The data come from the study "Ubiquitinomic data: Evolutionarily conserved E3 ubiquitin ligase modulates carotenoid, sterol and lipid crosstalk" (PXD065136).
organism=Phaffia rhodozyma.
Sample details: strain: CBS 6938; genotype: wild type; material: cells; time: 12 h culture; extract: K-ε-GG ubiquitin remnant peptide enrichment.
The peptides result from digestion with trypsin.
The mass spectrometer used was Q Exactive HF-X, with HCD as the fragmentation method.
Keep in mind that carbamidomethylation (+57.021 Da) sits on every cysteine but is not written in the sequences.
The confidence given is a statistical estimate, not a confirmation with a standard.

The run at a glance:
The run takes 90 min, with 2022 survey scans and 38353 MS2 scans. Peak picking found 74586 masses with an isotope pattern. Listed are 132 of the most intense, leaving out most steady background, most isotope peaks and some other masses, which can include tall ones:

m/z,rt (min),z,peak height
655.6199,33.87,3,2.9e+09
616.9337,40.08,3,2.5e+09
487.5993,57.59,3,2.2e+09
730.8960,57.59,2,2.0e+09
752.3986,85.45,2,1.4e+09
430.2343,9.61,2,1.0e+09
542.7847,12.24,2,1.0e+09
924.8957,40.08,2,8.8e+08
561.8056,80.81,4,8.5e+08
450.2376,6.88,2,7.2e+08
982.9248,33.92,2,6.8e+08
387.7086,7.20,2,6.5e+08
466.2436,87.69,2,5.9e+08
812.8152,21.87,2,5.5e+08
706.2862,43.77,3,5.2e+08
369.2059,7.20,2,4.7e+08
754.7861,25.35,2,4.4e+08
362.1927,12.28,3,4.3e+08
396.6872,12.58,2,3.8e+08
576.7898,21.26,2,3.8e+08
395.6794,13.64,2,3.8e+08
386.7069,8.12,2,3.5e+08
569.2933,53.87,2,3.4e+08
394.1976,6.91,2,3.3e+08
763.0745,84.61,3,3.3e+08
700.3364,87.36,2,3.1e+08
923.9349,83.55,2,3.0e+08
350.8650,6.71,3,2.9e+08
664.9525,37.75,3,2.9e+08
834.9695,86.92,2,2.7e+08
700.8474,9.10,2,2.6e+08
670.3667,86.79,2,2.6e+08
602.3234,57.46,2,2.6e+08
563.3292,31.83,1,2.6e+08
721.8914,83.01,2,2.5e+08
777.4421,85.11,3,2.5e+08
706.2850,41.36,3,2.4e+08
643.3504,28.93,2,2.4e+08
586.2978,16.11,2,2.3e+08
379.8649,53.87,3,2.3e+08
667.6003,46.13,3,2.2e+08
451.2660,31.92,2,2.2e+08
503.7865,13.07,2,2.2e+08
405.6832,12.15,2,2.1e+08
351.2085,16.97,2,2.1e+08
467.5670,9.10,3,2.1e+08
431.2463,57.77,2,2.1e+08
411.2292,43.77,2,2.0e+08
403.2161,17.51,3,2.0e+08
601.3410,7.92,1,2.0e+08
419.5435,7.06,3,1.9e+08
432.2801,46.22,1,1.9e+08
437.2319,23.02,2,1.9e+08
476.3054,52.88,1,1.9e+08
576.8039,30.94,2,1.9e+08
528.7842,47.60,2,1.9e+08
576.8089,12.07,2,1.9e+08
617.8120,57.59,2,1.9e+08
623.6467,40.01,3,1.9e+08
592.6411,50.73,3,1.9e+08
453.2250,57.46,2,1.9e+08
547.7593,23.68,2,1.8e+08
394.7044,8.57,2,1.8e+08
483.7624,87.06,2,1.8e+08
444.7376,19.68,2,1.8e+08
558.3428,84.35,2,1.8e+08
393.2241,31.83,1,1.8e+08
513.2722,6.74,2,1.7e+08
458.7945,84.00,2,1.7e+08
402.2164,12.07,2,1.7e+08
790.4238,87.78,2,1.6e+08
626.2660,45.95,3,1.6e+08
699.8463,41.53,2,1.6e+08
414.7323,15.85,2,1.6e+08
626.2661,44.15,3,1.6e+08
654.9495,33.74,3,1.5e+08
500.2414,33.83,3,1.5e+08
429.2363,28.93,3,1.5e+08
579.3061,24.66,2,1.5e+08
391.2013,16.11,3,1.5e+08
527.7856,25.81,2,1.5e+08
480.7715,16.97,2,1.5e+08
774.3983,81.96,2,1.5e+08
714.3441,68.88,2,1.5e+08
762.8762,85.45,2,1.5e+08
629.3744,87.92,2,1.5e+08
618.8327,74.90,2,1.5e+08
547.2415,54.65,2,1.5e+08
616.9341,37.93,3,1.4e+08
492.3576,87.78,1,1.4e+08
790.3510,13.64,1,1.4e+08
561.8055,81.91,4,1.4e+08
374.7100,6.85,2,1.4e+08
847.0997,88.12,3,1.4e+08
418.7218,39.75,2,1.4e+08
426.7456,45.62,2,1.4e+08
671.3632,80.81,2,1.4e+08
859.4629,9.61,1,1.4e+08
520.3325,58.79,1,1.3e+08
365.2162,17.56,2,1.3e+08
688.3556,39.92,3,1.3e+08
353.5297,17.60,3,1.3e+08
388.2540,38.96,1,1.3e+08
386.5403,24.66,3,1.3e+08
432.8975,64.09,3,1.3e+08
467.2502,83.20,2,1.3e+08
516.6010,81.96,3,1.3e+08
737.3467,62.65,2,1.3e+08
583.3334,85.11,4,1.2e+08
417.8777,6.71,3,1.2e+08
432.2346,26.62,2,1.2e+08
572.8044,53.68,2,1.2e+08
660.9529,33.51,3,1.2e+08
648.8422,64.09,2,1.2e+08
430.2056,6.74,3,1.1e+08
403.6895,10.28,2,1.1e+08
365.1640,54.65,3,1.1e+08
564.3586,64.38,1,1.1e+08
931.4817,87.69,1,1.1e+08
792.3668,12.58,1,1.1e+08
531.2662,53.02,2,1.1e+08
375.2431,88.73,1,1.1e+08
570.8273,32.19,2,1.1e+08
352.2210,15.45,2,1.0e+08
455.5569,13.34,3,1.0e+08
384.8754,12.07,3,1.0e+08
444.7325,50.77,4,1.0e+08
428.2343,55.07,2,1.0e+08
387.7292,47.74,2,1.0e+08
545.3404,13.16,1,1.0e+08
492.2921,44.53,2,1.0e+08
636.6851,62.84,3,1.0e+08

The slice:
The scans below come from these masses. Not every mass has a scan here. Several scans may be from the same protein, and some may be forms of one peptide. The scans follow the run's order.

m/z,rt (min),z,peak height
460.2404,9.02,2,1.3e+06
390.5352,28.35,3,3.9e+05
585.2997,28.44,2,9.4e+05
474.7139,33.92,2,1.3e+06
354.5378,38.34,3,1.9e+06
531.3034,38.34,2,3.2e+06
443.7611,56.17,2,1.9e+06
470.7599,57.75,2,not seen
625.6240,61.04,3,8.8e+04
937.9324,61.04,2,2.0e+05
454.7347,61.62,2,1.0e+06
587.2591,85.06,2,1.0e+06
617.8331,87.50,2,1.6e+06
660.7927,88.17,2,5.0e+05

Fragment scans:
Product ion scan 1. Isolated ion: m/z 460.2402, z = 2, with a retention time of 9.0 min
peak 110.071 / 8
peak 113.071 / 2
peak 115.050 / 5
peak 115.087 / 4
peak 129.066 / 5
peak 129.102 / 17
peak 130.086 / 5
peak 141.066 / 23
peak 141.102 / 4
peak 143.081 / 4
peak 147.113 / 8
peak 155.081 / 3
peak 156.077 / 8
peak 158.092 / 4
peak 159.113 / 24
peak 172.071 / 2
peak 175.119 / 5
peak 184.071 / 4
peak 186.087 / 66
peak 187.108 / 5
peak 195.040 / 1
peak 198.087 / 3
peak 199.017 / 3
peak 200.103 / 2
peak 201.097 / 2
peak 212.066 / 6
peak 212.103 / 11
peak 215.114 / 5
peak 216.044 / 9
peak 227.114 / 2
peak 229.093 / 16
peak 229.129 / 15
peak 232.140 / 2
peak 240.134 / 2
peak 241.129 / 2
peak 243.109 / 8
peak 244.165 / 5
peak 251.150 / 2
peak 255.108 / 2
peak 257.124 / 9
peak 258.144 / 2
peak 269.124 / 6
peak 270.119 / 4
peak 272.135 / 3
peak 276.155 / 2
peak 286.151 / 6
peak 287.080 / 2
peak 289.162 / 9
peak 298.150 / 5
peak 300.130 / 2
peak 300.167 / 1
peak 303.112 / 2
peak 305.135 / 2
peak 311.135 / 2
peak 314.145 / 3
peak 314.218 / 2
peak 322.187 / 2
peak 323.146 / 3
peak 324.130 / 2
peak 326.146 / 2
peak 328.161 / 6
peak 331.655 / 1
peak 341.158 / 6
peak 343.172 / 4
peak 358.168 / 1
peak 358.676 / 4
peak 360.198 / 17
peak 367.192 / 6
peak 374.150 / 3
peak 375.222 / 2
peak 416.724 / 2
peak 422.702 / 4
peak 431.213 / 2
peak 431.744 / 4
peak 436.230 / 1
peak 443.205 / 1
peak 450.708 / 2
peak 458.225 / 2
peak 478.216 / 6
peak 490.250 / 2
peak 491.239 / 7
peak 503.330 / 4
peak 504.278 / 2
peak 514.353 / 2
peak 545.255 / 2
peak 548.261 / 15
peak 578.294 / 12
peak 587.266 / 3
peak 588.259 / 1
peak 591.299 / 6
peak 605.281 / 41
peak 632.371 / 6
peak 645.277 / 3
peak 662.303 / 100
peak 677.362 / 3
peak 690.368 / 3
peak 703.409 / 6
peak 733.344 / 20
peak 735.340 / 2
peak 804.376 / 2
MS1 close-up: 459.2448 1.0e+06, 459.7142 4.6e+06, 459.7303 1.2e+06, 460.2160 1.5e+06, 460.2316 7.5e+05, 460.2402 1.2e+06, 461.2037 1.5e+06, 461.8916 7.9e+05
Plausible peptides:
* SVKDDVEK [almost certain]
What each peak is: 605.281 is y5+, 159.113 is a2+, 129.102 is y1-H2O+, 147.113 is y1+, 367.192 is y6++, 130.086 is y1-NH3+, 187.108 is b2+, 358.676 is y6-NH3++, 587.266 is y5-H2O+, 545.255 is b5+, 375.222 is y3+, 490.250 is y4+, 416.724 is y7++, 276.155 is y2+, 258.144 is y2-H2O+
Looks chimeric with: GGAAGGGMAGGR, charge 2, m/z 459.71; its peaks: 115.050 is b2+, 175.119 is y1+, 186.087 is b3+, 232.140 is y2+, 257.124 is b4+, 289.162 is y3+, 314.145 is b5+, 360.198 is y4+, 491.239 is y5+, 548.261 is y6+, 662.303 is y8+, 733.344 is y9+, 804.376 is y10+

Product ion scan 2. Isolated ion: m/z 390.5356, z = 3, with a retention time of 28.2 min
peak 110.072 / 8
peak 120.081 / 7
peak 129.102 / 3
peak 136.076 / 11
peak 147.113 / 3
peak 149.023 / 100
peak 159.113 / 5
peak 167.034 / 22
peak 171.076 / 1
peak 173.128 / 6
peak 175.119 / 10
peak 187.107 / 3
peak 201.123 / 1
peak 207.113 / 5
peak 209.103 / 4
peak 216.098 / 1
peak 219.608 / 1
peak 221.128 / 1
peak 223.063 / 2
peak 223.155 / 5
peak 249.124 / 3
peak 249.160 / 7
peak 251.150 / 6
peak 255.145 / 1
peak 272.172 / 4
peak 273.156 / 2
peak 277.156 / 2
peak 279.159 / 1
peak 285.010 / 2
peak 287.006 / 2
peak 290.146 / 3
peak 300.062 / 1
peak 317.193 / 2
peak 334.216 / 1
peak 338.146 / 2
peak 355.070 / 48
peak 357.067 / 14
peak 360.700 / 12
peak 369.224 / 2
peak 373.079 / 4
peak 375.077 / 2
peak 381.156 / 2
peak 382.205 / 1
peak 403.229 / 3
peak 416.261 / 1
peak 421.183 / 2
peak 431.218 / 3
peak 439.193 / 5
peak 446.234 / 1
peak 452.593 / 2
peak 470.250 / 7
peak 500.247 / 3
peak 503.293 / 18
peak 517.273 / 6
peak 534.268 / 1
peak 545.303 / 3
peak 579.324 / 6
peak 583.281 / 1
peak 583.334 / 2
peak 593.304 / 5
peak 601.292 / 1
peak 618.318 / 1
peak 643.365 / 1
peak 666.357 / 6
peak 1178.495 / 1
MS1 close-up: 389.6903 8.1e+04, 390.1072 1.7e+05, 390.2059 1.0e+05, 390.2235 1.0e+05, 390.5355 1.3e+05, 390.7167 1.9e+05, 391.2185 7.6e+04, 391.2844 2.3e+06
Plausible peptides:
* AHETLTNLDR [highly likely]
What each peak is: 175.119 is y1+, 110.072 is H immonium, 517.273 is y4+, 439.193 is b4+, 209.103 is b2+, 403.229 is y3+, 290.146 is y2+, 500.247 is y4-NH3+, 338.146 is b3+, 421.183 is b4-H2O+, 601.292 is y5-NH3+, 618.318 is y5+, 534.268 is b5-H2O+

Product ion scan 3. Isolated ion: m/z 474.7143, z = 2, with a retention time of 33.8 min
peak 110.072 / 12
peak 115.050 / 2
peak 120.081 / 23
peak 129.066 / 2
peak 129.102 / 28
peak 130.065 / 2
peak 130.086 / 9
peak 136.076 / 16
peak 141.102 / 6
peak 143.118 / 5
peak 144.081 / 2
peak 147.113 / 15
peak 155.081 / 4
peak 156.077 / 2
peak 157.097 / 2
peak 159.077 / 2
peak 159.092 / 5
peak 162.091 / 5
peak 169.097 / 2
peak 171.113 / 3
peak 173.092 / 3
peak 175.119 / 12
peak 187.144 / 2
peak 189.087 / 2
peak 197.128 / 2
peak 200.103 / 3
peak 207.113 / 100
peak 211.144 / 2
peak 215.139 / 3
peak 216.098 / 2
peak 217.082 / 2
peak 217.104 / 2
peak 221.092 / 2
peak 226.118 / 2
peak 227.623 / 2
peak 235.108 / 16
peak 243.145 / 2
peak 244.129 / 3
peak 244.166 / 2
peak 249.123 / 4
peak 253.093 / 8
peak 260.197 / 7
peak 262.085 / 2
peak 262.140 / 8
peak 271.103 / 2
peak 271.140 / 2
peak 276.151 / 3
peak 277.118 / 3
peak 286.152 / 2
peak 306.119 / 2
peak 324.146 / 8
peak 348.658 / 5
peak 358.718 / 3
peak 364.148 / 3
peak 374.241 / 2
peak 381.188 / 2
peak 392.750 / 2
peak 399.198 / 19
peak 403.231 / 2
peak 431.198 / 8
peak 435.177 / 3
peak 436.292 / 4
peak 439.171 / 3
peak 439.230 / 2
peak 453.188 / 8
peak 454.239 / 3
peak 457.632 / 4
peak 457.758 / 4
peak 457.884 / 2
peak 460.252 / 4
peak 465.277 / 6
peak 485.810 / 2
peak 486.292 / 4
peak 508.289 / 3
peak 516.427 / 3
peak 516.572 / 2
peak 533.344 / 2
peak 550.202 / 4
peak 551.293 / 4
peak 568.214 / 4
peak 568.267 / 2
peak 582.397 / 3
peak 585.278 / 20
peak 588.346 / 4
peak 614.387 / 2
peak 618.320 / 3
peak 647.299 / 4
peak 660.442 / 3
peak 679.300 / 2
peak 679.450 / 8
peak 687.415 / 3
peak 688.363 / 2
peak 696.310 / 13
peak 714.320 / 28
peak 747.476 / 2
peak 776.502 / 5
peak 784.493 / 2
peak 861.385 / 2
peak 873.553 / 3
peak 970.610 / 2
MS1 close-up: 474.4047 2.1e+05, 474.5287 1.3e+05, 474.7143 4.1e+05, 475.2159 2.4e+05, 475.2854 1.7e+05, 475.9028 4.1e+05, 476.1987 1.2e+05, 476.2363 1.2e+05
Plausible peptides:
* SFEWHDK [almost certain]
What each peak is: 207.113 is a2+, 714.320 is y5+, 129.102 is y1-H2O+, 120.081 is F immonium, 585.278 is y4+, 399.198 is y3+, 235.108 is b2+, 147.113 is y1+, 696.310 is y5-H2O+, 110.072 is H immonium, 130.086 is y1-NH3+, 453.188 is int. EWH, 262.140 is y2+, 253.093 is int. HD, 431.198 is y6++, 324.146 is int. WH, 348.658 is y5-H2O++, 159.092 is W immonium, 249.123 is int. FE-CO, 568.214 is int. EWHD, 435.177 is int. EWH-H2O, 439.171 is int. WHD, 364.148 is b3+, 277.118 is int. FE, 244.129 is y2-H2O+, 381.188 is y3-H2O+, 861.385 is y6+

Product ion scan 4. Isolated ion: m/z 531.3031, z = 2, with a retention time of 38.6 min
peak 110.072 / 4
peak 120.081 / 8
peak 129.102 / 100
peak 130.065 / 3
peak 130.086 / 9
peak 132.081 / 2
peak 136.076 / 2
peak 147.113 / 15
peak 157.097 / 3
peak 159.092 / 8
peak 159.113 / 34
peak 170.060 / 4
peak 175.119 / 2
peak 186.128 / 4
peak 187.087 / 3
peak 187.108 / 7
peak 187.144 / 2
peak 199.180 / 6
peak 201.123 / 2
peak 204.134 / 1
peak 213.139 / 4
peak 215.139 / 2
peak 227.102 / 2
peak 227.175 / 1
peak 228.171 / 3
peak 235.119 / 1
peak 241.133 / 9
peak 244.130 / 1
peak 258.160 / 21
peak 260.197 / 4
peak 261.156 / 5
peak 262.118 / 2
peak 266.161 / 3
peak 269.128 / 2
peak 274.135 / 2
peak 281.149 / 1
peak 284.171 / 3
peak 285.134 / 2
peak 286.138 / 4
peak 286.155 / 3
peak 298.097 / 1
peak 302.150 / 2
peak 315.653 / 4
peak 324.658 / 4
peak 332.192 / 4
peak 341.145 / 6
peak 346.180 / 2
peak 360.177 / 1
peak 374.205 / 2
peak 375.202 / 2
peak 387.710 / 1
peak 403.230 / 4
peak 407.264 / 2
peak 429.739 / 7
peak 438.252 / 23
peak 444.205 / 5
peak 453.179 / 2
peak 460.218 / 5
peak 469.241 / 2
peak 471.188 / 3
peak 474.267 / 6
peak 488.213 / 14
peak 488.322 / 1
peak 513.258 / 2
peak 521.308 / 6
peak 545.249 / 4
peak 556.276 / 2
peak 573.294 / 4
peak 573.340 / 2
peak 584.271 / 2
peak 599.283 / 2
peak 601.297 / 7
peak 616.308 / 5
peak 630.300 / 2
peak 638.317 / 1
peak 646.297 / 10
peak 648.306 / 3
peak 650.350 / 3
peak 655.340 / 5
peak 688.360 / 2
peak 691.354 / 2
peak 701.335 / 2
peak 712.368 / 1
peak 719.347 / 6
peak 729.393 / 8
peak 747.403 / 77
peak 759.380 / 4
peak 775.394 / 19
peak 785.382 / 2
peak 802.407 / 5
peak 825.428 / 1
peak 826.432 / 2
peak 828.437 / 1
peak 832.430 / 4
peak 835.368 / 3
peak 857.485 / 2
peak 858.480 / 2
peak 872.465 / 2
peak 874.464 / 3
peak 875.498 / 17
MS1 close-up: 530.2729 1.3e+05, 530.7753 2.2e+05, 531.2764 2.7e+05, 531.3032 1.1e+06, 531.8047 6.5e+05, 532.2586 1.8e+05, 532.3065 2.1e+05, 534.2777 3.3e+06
Plausible peptides:
* SVKPENFIK [almost certain]
What each peak is: 129.102 is y1-H2O+, 747.403 is y6+, 159.113 is a2+, 438.252 is y7++, 875.498 is y7+, 147.113 is y1+, 130.086 is y1-NH3+, 120.081 is F immonium, 729.393 is y6-H2O+, 601.297 is int. PENFI, 187.108 is b2+, 429.739 is y7-NH3++, 341.145 is int. PEN, 521.308 is y4+, 261.156 is y4++, 655.340 is b6+, 802.407 is b7+, 260.197 is y2+, 650.350 is y5+, 374.205 is y6++, 407.264 is y3+, 785.382 is b7-NH3+, 858.480 is y7-H2O+ 13C, 375.202 is int. NFI, 857.485 is y7-H2O+, 469.241 is int. KPEN, 638.317 is b6-NH3+
Looks chimeric with: WVSDVAAAGGK, charge 2, m/z 530.78; its peaks: 204.134 is y2+, 286.155 is b2+, 332.192 is y4+, 403.230 is y5+, 474.267 is y6+, 488.213 is b4+, 688.360 is y8+, 775.394 is y9+, 874.464 is y10+

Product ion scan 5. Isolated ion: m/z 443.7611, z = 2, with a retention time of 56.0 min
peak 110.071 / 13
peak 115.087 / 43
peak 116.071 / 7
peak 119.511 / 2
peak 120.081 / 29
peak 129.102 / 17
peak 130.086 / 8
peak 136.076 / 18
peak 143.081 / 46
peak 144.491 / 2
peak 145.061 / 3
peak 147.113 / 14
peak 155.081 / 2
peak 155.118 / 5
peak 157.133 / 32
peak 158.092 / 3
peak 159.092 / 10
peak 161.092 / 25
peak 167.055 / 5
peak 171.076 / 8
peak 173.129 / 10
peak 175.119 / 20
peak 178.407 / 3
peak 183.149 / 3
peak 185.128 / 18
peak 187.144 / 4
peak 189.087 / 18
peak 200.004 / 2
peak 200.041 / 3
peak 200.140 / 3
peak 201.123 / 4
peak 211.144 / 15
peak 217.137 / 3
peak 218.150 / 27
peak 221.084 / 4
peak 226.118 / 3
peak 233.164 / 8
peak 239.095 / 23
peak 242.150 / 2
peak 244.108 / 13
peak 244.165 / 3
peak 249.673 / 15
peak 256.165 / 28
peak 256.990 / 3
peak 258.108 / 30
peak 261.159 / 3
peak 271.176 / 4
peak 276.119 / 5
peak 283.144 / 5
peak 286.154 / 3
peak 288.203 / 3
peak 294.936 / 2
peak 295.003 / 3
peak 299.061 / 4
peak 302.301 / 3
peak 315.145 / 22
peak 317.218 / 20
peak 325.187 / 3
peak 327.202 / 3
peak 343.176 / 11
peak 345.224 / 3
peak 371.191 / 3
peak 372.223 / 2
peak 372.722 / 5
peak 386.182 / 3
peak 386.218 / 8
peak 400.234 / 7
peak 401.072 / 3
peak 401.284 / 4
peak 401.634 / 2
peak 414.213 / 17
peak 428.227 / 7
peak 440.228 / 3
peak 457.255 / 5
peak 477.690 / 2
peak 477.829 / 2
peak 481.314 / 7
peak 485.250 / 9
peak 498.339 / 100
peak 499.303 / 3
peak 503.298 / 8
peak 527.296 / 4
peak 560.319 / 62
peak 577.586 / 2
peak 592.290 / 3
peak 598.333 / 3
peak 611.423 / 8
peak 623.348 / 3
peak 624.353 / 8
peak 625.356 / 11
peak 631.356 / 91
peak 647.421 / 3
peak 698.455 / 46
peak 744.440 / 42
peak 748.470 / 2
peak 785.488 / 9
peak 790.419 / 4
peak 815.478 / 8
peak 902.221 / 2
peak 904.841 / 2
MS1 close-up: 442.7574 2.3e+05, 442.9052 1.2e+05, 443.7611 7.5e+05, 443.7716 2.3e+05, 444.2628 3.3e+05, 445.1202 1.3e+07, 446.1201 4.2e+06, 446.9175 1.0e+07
Plausible peptides:
* AALAGWVAK [almost certain]
What each peak is: 631.356 is y6+, 560.319 is y5+, 143.081 is b2+, 115.087 is a2+, 744.440 is y7+, 256.165 is b3+, 218.150 is y2+, 315.145 is int. AGW, 317.218 is y3+, 414.213 is int. AGWV, 129.102 is y1-H2O+, 147.113 is y1+, 343.176 is int. GWV, 159.092 is W immonium, 503.298 is y4+, 815.478 is y8+, 130.086 is y1-NH3+, 428.227 is int. LAGW, 372.722 is y7++, 201.123 is y2-NH3+, 327.202 is b4+, 200.140 is y2-H2O+, 242.150 is int. LAG

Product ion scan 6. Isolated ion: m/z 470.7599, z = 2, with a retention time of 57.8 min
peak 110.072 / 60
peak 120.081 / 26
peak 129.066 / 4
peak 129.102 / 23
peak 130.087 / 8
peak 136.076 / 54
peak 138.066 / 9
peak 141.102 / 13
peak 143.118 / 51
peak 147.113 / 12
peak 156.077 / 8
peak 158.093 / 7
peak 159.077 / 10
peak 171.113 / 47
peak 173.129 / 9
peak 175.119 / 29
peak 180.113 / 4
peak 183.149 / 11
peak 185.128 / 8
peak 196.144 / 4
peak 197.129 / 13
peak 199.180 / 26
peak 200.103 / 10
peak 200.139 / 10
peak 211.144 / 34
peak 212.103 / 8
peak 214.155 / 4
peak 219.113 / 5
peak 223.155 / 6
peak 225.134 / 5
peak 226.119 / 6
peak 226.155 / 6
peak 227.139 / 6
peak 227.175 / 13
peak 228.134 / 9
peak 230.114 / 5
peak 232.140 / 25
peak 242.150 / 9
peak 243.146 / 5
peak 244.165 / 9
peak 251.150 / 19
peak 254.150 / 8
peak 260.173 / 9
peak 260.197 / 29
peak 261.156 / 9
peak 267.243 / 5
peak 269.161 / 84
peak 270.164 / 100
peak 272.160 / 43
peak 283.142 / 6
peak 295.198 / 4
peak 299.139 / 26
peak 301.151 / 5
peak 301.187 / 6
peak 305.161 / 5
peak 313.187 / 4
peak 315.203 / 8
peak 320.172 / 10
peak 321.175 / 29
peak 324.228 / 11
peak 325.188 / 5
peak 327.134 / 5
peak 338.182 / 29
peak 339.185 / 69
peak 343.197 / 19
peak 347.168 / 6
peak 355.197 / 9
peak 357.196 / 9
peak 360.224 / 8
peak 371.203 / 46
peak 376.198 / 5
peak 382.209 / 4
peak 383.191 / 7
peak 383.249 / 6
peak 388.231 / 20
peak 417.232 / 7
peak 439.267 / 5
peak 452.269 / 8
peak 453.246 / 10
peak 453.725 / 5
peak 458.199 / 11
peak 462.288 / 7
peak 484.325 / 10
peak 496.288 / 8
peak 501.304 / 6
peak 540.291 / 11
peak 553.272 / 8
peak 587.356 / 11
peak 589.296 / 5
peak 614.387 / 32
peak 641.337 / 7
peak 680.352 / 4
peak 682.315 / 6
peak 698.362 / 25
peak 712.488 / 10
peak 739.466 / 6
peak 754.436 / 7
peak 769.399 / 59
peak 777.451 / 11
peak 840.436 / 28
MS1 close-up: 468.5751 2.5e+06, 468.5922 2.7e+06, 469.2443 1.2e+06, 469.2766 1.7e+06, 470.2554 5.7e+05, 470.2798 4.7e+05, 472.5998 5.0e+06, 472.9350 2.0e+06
Plausible peptides:
* YYLISGPK [highly likely]
What each peak is: 136.076 is Y immonium, 614.387 is y6+, 299.139 is a2+, 129.102 is y1-H2O+, 147.113 is y1+, 777.451 is y7+, 242.150 is y5-H2O++, 244.165 is y2+, 130.087 is y1-NH3+, 301.187 is y3+, 227.139 is y2-NH3+, 501.304 is y5+, 226.155 is y2-H2O+, 327.134 is b2+

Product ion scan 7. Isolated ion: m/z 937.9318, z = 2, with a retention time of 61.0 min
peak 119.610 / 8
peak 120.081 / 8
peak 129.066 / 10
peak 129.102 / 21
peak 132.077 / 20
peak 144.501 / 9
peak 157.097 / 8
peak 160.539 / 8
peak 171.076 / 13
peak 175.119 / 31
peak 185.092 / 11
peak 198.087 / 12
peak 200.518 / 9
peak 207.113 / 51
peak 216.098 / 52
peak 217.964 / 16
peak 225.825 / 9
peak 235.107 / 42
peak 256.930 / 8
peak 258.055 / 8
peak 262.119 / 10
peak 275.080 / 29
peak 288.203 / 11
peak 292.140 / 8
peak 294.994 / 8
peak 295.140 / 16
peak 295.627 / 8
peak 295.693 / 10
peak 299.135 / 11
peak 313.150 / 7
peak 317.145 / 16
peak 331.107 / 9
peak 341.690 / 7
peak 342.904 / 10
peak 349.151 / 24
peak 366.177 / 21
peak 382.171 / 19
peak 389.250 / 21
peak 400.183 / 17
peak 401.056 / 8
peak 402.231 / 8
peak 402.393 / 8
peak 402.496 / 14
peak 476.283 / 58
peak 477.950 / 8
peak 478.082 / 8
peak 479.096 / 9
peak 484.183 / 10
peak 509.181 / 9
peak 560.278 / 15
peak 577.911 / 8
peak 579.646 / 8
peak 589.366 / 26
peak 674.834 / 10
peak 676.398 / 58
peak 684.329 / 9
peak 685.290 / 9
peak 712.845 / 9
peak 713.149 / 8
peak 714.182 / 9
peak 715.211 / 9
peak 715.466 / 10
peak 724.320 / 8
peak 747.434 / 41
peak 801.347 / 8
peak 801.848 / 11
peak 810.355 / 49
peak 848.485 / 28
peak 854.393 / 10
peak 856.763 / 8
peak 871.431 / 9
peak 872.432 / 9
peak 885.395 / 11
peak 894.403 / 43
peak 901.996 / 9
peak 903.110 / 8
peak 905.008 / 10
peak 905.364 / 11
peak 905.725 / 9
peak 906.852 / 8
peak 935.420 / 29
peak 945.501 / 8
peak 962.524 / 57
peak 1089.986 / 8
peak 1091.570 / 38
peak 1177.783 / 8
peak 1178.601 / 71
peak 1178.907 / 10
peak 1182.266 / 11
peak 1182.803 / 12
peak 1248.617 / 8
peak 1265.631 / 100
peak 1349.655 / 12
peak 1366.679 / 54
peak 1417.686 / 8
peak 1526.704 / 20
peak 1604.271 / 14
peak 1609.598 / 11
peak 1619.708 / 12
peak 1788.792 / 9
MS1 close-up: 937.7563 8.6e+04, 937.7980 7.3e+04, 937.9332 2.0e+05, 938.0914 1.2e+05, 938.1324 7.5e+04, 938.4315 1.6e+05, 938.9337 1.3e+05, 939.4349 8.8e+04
Plausible peptides:
* SFNCTSSENTASLSTLR [almost certain]
What each peak is: 1265.631 is y12+, 1178.601 is y11+, 676.398 is y6+, 476.283 is y4+, 962.524 is y9+, 1366.679 is y13+, 207.113 is a2+, 235.107 is b2+, 747.434 is y7+, 1091.570 is y10+, 175.119 is y1+, 275.080 is int. NC, 848.485 is y8+, 589.366 is y5+, 349.151 is b3+, 389.250 is y3+, 1526.704 is y14+, 1349.655 is y13-NH3+, 288.203 is y2+, 262.119 is int. FN, 674.834 is y13-H2O++, 509.181 is b4+, 120.081 is F immonium, 945.501 is y9-NH3+
Looks chimeric with: TNTTGSAYLDPAPGHTYEPYDNAGGNK, charge 3, m/z 937.76; its peaks: 216.098 is b2+, 317.145 is b3+, 560.278 is y6+, 935.420 is y9+, 1619.708 is y15+

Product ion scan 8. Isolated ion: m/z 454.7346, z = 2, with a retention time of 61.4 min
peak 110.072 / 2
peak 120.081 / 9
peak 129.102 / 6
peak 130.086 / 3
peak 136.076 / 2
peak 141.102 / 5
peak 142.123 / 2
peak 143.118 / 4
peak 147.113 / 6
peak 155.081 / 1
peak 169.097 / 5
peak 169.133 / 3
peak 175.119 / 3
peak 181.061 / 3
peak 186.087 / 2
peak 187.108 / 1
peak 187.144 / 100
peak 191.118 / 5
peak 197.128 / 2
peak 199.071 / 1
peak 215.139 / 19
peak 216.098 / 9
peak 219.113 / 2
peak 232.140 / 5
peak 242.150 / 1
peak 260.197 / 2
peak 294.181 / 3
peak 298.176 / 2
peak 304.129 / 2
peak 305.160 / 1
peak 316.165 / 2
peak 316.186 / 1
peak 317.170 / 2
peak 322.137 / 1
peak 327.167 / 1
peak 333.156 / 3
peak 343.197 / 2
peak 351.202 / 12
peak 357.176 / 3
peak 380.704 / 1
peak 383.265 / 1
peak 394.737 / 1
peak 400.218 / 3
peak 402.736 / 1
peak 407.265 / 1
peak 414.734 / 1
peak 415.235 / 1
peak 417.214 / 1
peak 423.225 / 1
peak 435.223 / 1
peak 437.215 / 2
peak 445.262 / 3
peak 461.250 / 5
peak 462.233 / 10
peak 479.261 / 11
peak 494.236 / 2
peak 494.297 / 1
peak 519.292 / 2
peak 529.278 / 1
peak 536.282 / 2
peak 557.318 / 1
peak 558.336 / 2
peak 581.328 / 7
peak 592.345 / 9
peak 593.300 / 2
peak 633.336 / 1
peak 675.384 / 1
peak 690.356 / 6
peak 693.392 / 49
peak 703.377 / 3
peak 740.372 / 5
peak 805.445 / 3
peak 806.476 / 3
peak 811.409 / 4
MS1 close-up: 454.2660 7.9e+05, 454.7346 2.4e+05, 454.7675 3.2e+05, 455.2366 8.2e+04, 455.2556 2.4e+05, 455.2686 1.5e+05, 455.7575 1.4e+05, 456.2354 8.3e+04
Plausible peptides:
* AFGPVFDR [highly likely]
* PAFVFDGR [less likely]
The evidence is split between these peptides.
What each peak is under the best match: 120.081 is F immonium, 690.356 is y6+, 191.118 is a2+, 175.119 is y1+, 317.170 is y5++, 219.113 is b2+, 437.215 is y3+, 536.282 is y4+, 633.336 is y5+
Looks chimeric with: TLTIQGFK, charge 2, m/z 454.27; its peaks: 147.113 is y1+, 215.139 is b2+, 294.181 is y2+, 316.186 is b3+, 351.202 is y3+, 479.261 is y4+, 592.345 is y5+, 693.392 is y6+, 806.476 is y7+

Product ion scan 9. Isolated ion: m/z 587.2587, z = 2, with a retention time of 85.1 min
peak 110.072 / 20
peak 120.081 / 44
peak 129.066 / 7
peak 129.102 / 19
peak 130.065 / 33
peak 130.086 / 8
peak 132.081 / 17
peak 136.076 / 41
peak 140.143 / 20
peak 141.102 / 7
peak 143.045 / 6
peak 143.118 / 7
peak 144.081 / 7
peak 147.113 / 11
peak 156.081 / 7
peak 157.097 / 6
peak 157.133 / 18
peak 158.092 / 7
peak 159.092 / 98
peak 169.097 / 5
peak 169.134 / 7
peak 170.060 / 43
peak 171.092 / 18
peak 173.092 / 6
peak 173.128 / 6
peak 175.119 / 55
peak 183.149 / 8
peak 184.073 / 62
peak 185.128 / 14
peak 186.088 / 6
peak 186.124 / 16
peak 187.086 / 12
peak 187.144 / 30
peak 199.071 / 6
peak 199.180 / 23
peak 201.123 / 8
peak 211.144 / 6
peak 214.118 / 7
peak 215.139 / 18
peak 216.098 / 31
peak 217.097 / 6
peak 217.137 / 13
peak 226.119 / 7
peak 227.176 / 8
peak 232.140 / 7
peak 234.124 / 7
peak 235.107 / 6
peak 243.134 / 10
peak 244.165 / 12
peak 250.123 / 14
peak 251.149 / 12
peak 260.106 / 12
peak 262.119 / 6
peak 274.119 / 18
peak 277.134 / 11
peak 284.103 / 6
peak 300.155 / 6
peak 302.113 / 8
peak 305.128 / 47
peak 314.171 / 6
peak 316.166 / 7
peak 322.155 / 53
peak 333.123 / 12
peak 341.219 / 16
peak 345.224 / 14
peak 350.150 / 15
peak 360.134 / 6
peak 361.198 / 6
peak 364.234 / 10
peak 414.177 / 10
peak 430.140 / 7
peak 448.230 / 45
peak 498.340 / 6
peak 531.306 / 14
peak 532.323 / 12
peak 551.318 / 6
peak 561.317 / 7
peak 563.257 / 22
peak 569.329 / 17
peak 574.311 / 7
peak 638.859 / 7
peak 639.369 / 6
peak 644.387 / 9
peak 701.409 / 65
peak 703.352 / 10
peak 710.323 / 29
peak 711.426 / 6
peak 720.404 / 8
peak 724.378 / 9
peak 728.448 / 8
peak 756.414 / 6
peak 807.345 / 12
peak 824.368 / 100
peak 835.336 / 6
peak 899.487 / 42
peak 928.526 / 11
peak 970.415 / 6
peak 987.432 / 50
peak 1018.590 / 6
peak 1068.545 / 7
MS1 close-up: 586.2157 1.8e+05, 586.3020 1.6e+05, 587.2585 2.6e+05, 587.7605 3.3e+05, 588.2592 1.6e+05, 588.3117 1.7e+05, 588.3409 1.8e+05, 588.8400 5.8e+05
Plausible peptides:
* WYNFDSWR [almost certain]
What each peak is: 824.368 is y6+, 159.092 is W immonium, 175.119 is y1+, 322.155 is a2+, 987.432 is y7+, 448.230 is y3+, 120.081 is F immonium, 136.076 is Y immonium, 710.323 is y5+, 563.257 is y4+, 350.150 is b2+, 807.345 is y6-NH3+, 158.092 is y1-NH3+, 361.198 is y2+

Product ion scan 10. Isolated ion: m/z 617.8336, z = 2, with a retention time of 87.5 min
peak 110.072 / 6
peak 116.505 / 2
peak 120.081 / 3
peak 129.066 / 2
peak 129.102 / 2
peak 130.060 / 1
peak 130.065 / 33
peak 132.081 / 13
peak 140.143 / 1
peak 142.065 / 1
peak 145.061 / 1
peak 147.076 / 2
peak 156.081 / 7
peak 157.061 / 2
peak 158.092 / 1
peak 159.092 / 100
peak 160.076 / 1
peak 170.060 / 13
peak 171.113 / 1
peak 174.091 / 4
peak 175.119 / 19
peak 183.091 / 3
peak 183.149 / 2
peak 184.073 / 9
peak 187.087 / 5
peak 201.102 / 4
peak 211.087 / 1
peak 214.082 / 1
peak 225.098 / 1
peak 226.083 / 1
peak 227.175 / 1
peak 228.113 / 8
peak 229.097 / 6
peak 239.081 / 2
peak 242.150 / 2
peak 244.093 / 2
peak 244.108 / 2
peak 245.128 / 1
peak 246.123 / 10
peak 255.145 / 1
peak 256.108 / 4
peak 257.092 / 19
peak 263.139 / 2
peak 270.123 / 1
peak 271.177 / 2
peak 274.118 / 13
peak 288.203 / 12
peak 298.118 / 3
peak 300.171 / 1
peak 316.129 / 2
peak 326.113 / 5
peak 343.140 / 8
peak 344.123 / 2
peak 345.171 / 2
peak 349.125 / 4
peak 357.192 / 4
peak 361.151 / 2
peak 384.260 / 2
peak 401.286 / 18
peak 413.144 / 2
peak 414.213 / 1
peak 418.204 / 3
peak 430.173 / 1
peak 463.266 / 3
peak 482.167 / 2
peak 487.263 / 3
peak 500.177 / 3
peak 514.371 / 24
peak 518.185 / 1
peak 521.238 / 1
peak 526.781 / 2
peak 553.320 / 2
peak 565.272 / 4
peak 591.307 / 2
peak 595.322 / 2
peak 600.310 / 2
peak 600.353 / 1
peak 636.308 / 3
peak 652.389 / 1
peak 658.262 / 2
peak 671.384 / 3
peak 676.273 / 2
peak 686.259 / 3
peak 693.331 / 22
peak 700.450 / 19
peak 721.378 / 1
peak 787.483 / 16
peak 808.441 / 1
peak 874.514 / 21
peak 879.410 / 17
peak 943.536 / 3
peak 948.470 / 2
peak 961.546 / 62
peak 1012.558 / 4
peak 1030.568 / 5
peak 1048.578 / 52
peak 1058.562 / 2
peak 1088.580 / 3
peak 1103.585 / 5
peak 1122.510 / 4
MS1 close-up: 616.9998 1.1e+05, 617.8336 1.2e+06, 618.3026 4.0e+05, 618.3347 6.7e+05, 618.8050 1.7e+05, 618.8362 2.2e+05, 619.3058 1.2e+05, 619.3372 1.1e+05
Plausible peptides:
* WSSSSWLLLR [almost certain]
What each peak is: 159.092 is W immonium, 961.546 is y8+, 1048.578 is y9+, 514.371 is y4+, 874.514 is y7+, 700.450 is y5+, 175.119 is y1+, 401.286 is y3+, 787.483 is y6+, 274.118 is b2+, 288.203 is y2+, 246.123 is a2+, 343.140 is b3-H2O+, 1030.568 is y9-H2O+, 256.108 is b2-H2O+, 943.536 is y8-H2O+, 271.177 is y2-NH3+, 384.260 is y3-NH3+, 361.151 is b3+, 430.173 is b4-H2O+, 158.092 is y1-NH3+, 300.171 is int. WL, 227.175 is int. LL

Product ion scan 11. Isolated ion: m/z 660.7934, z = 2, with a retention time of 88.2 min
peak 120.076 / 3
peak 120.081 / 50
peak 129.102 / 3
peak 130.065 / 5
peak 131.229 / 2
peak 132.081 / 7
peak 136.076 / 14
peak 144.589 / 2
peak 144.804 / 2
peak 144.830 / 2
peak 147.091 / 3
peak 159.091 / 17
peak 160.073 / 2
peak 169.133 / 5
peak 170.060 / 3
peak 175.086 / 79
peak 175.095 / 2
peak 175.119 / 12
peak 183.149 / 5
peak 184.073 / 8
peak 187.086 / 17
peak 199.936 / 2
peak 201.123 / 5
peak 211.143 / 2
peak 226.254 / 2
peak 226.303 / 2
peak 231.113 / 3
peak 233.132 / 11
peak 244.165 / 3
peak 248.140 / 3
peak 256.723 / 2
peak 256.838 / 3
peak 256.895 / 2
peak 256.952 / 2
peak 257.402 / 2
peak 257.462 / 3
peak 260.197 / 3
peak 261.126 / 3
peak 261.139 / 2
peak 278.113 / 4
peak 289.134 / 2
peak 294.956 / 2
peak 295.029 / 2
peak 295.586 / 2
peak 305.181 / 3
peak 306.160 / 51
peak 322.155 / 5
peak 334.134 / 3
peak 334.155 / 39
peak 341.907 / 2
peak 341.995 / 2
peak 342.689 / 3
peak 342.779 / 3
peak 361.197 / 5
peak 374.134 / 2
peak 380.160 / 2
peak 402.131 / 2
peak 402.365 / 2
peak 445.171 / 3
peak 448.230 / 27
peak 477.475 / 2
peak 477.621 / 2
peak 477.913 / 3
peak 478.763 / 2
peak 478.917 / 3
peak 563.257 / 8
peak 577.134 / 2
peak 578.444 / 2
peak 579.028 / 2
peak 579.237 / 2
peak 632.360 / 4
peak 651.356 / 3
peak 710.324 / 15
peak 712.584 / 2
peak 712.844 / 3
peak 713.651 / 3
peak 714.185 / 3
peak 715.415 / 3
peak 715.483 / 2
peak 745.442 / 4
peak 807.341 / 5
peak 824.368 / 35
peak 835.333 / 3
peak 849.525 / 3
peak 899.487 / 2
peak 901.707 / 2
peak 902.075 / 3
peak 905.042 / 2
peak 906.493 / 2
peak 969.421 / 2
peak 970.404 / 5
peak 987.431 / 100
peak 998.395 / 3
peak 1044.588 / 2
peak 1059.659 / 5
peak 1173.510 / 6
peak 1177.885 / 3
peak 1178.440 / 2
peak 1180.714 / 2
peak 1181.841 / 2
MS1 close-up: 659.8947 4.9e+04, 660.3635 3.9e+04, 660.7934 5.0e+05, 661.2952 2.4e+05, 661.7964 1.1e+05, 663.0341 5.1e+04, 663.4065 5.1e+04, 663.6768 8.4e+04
Relative to scan 9, the neutral mass is about 147.07 Da heavier. Recurring here: that scan's y1+, y2+, y3+, y4+, y5+, y6+ and y7+.
Plausible peptides:
* FWYNFDSWR [almost certain]
What each peak is: 987.431 is y7+, 306.160 is a2+, 120.081 is F immonium, 334.155 is b2+, 824.368 is y6+, 448.230 is y3+, 159.091 is W immonium, 710.324 is y5+, 136.076 is Y immonium, 175.119 is y1+, 563.257 is y4+, 1173.510 is y8+, 361.197 is y2+, 807.341 is y6-NH3+, 970.404 is y7-NH3+, 278.113 is int. YN, 969.421 is y7-H2O+

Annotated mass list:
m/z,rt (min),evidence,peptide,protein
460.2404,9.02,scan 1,SVKDDVEK,"Zuotin and related molecular chaperones (DnaJ superfamily), contains DNA-binding domains (A0A0F7SL72)"
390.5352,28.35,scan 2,AHETLTNLDR,"Zuotin and related molecular chaperones (DnaJ superfamily), contains DNA-binding domains (A0A0F7SL72)"
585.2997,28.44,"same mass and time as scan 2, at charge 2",AHETLTNLDR,"Zuotin and related molecular chaperones (DnaJ superfamily), contains DNA-binding domains (A0A0F7SL72)"
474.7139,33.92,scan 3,SFEWHDK,"Zuotin and related molecular chaperones (DnaJ superfamily), contains DNA-binding domains (A0A0F7SL72)"
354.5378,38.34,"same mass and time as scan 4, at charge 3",SVKPENFIK,"Zuotin and related molecular chaperones (DnaJ superfamily), contains DNA-binding domains (A0A0F7SL72)"
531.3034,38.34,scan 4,SVKPENFIK,"Zuotin and related molecular chaperones (DnaJ superfamily), contains DNA-binding domains (A0A0F7SL72)"
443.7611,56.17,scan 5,AALAGWVAK,"Zuotin and related molecular chaperones (DnaJ superfamily), contains DNA-binding domains (A0A0F7SL72)"
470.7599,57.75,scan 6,YYLISGPK,p-loop containing nucleoside triphosphate hydrolase (A0A0F7SVJ4)
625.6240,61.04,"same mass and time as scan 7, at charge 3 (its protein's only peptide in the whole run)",SFNCTSSENTASLSTLR,SEY1 (rests on one peptide)
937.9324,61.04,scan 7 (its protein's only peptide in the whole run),SFNCTSSENTASLSTLR,SEY1 (rests on one peptide)
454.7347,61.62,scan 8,AFGPVFDR,"Zuotin and related molecular chaperones (DnaJ superfamily), contains DNA-binding domains (A0A0F7SL72)"
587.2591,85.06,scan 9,WYNFDSWR,"Zuotin and related molecular chaperones (DnaJ superfamily), contains DNA-binding domains (A0A0F7SL72)"
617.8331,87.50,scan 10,WSSSSWLLLR,p-loop containing nucleoside triphosphate hydrolase (A0A0F7SVJ4)
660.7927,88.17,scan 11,FWYNFDSWR,"Zuotin and related molecular chaperones (DnaJ superfamily), contains DNA-binding domains (A0A0F7SL72)"

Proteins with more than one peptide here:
- Scans 1, 2, 3, 4, 5, 8, 9 and 11: 8 peptides of Zuotin and related molecular chaperones (DnaJ superfamily), contains DNA-binding domains (A0A0F7SL72, Phaffia rhodozyma). These scans cover residues 160-169, 189-205, 234-249, 419-426 and 436-444 of its 474 residues.
- Scans 6 and 10: 2 peptides of p-loop containing nucleoside triphosphate hydrolase (A0A0F7SVJ4, Phaffia rhodozyma). These scans cover residues 202-209 and 450-459 of its 630 residues.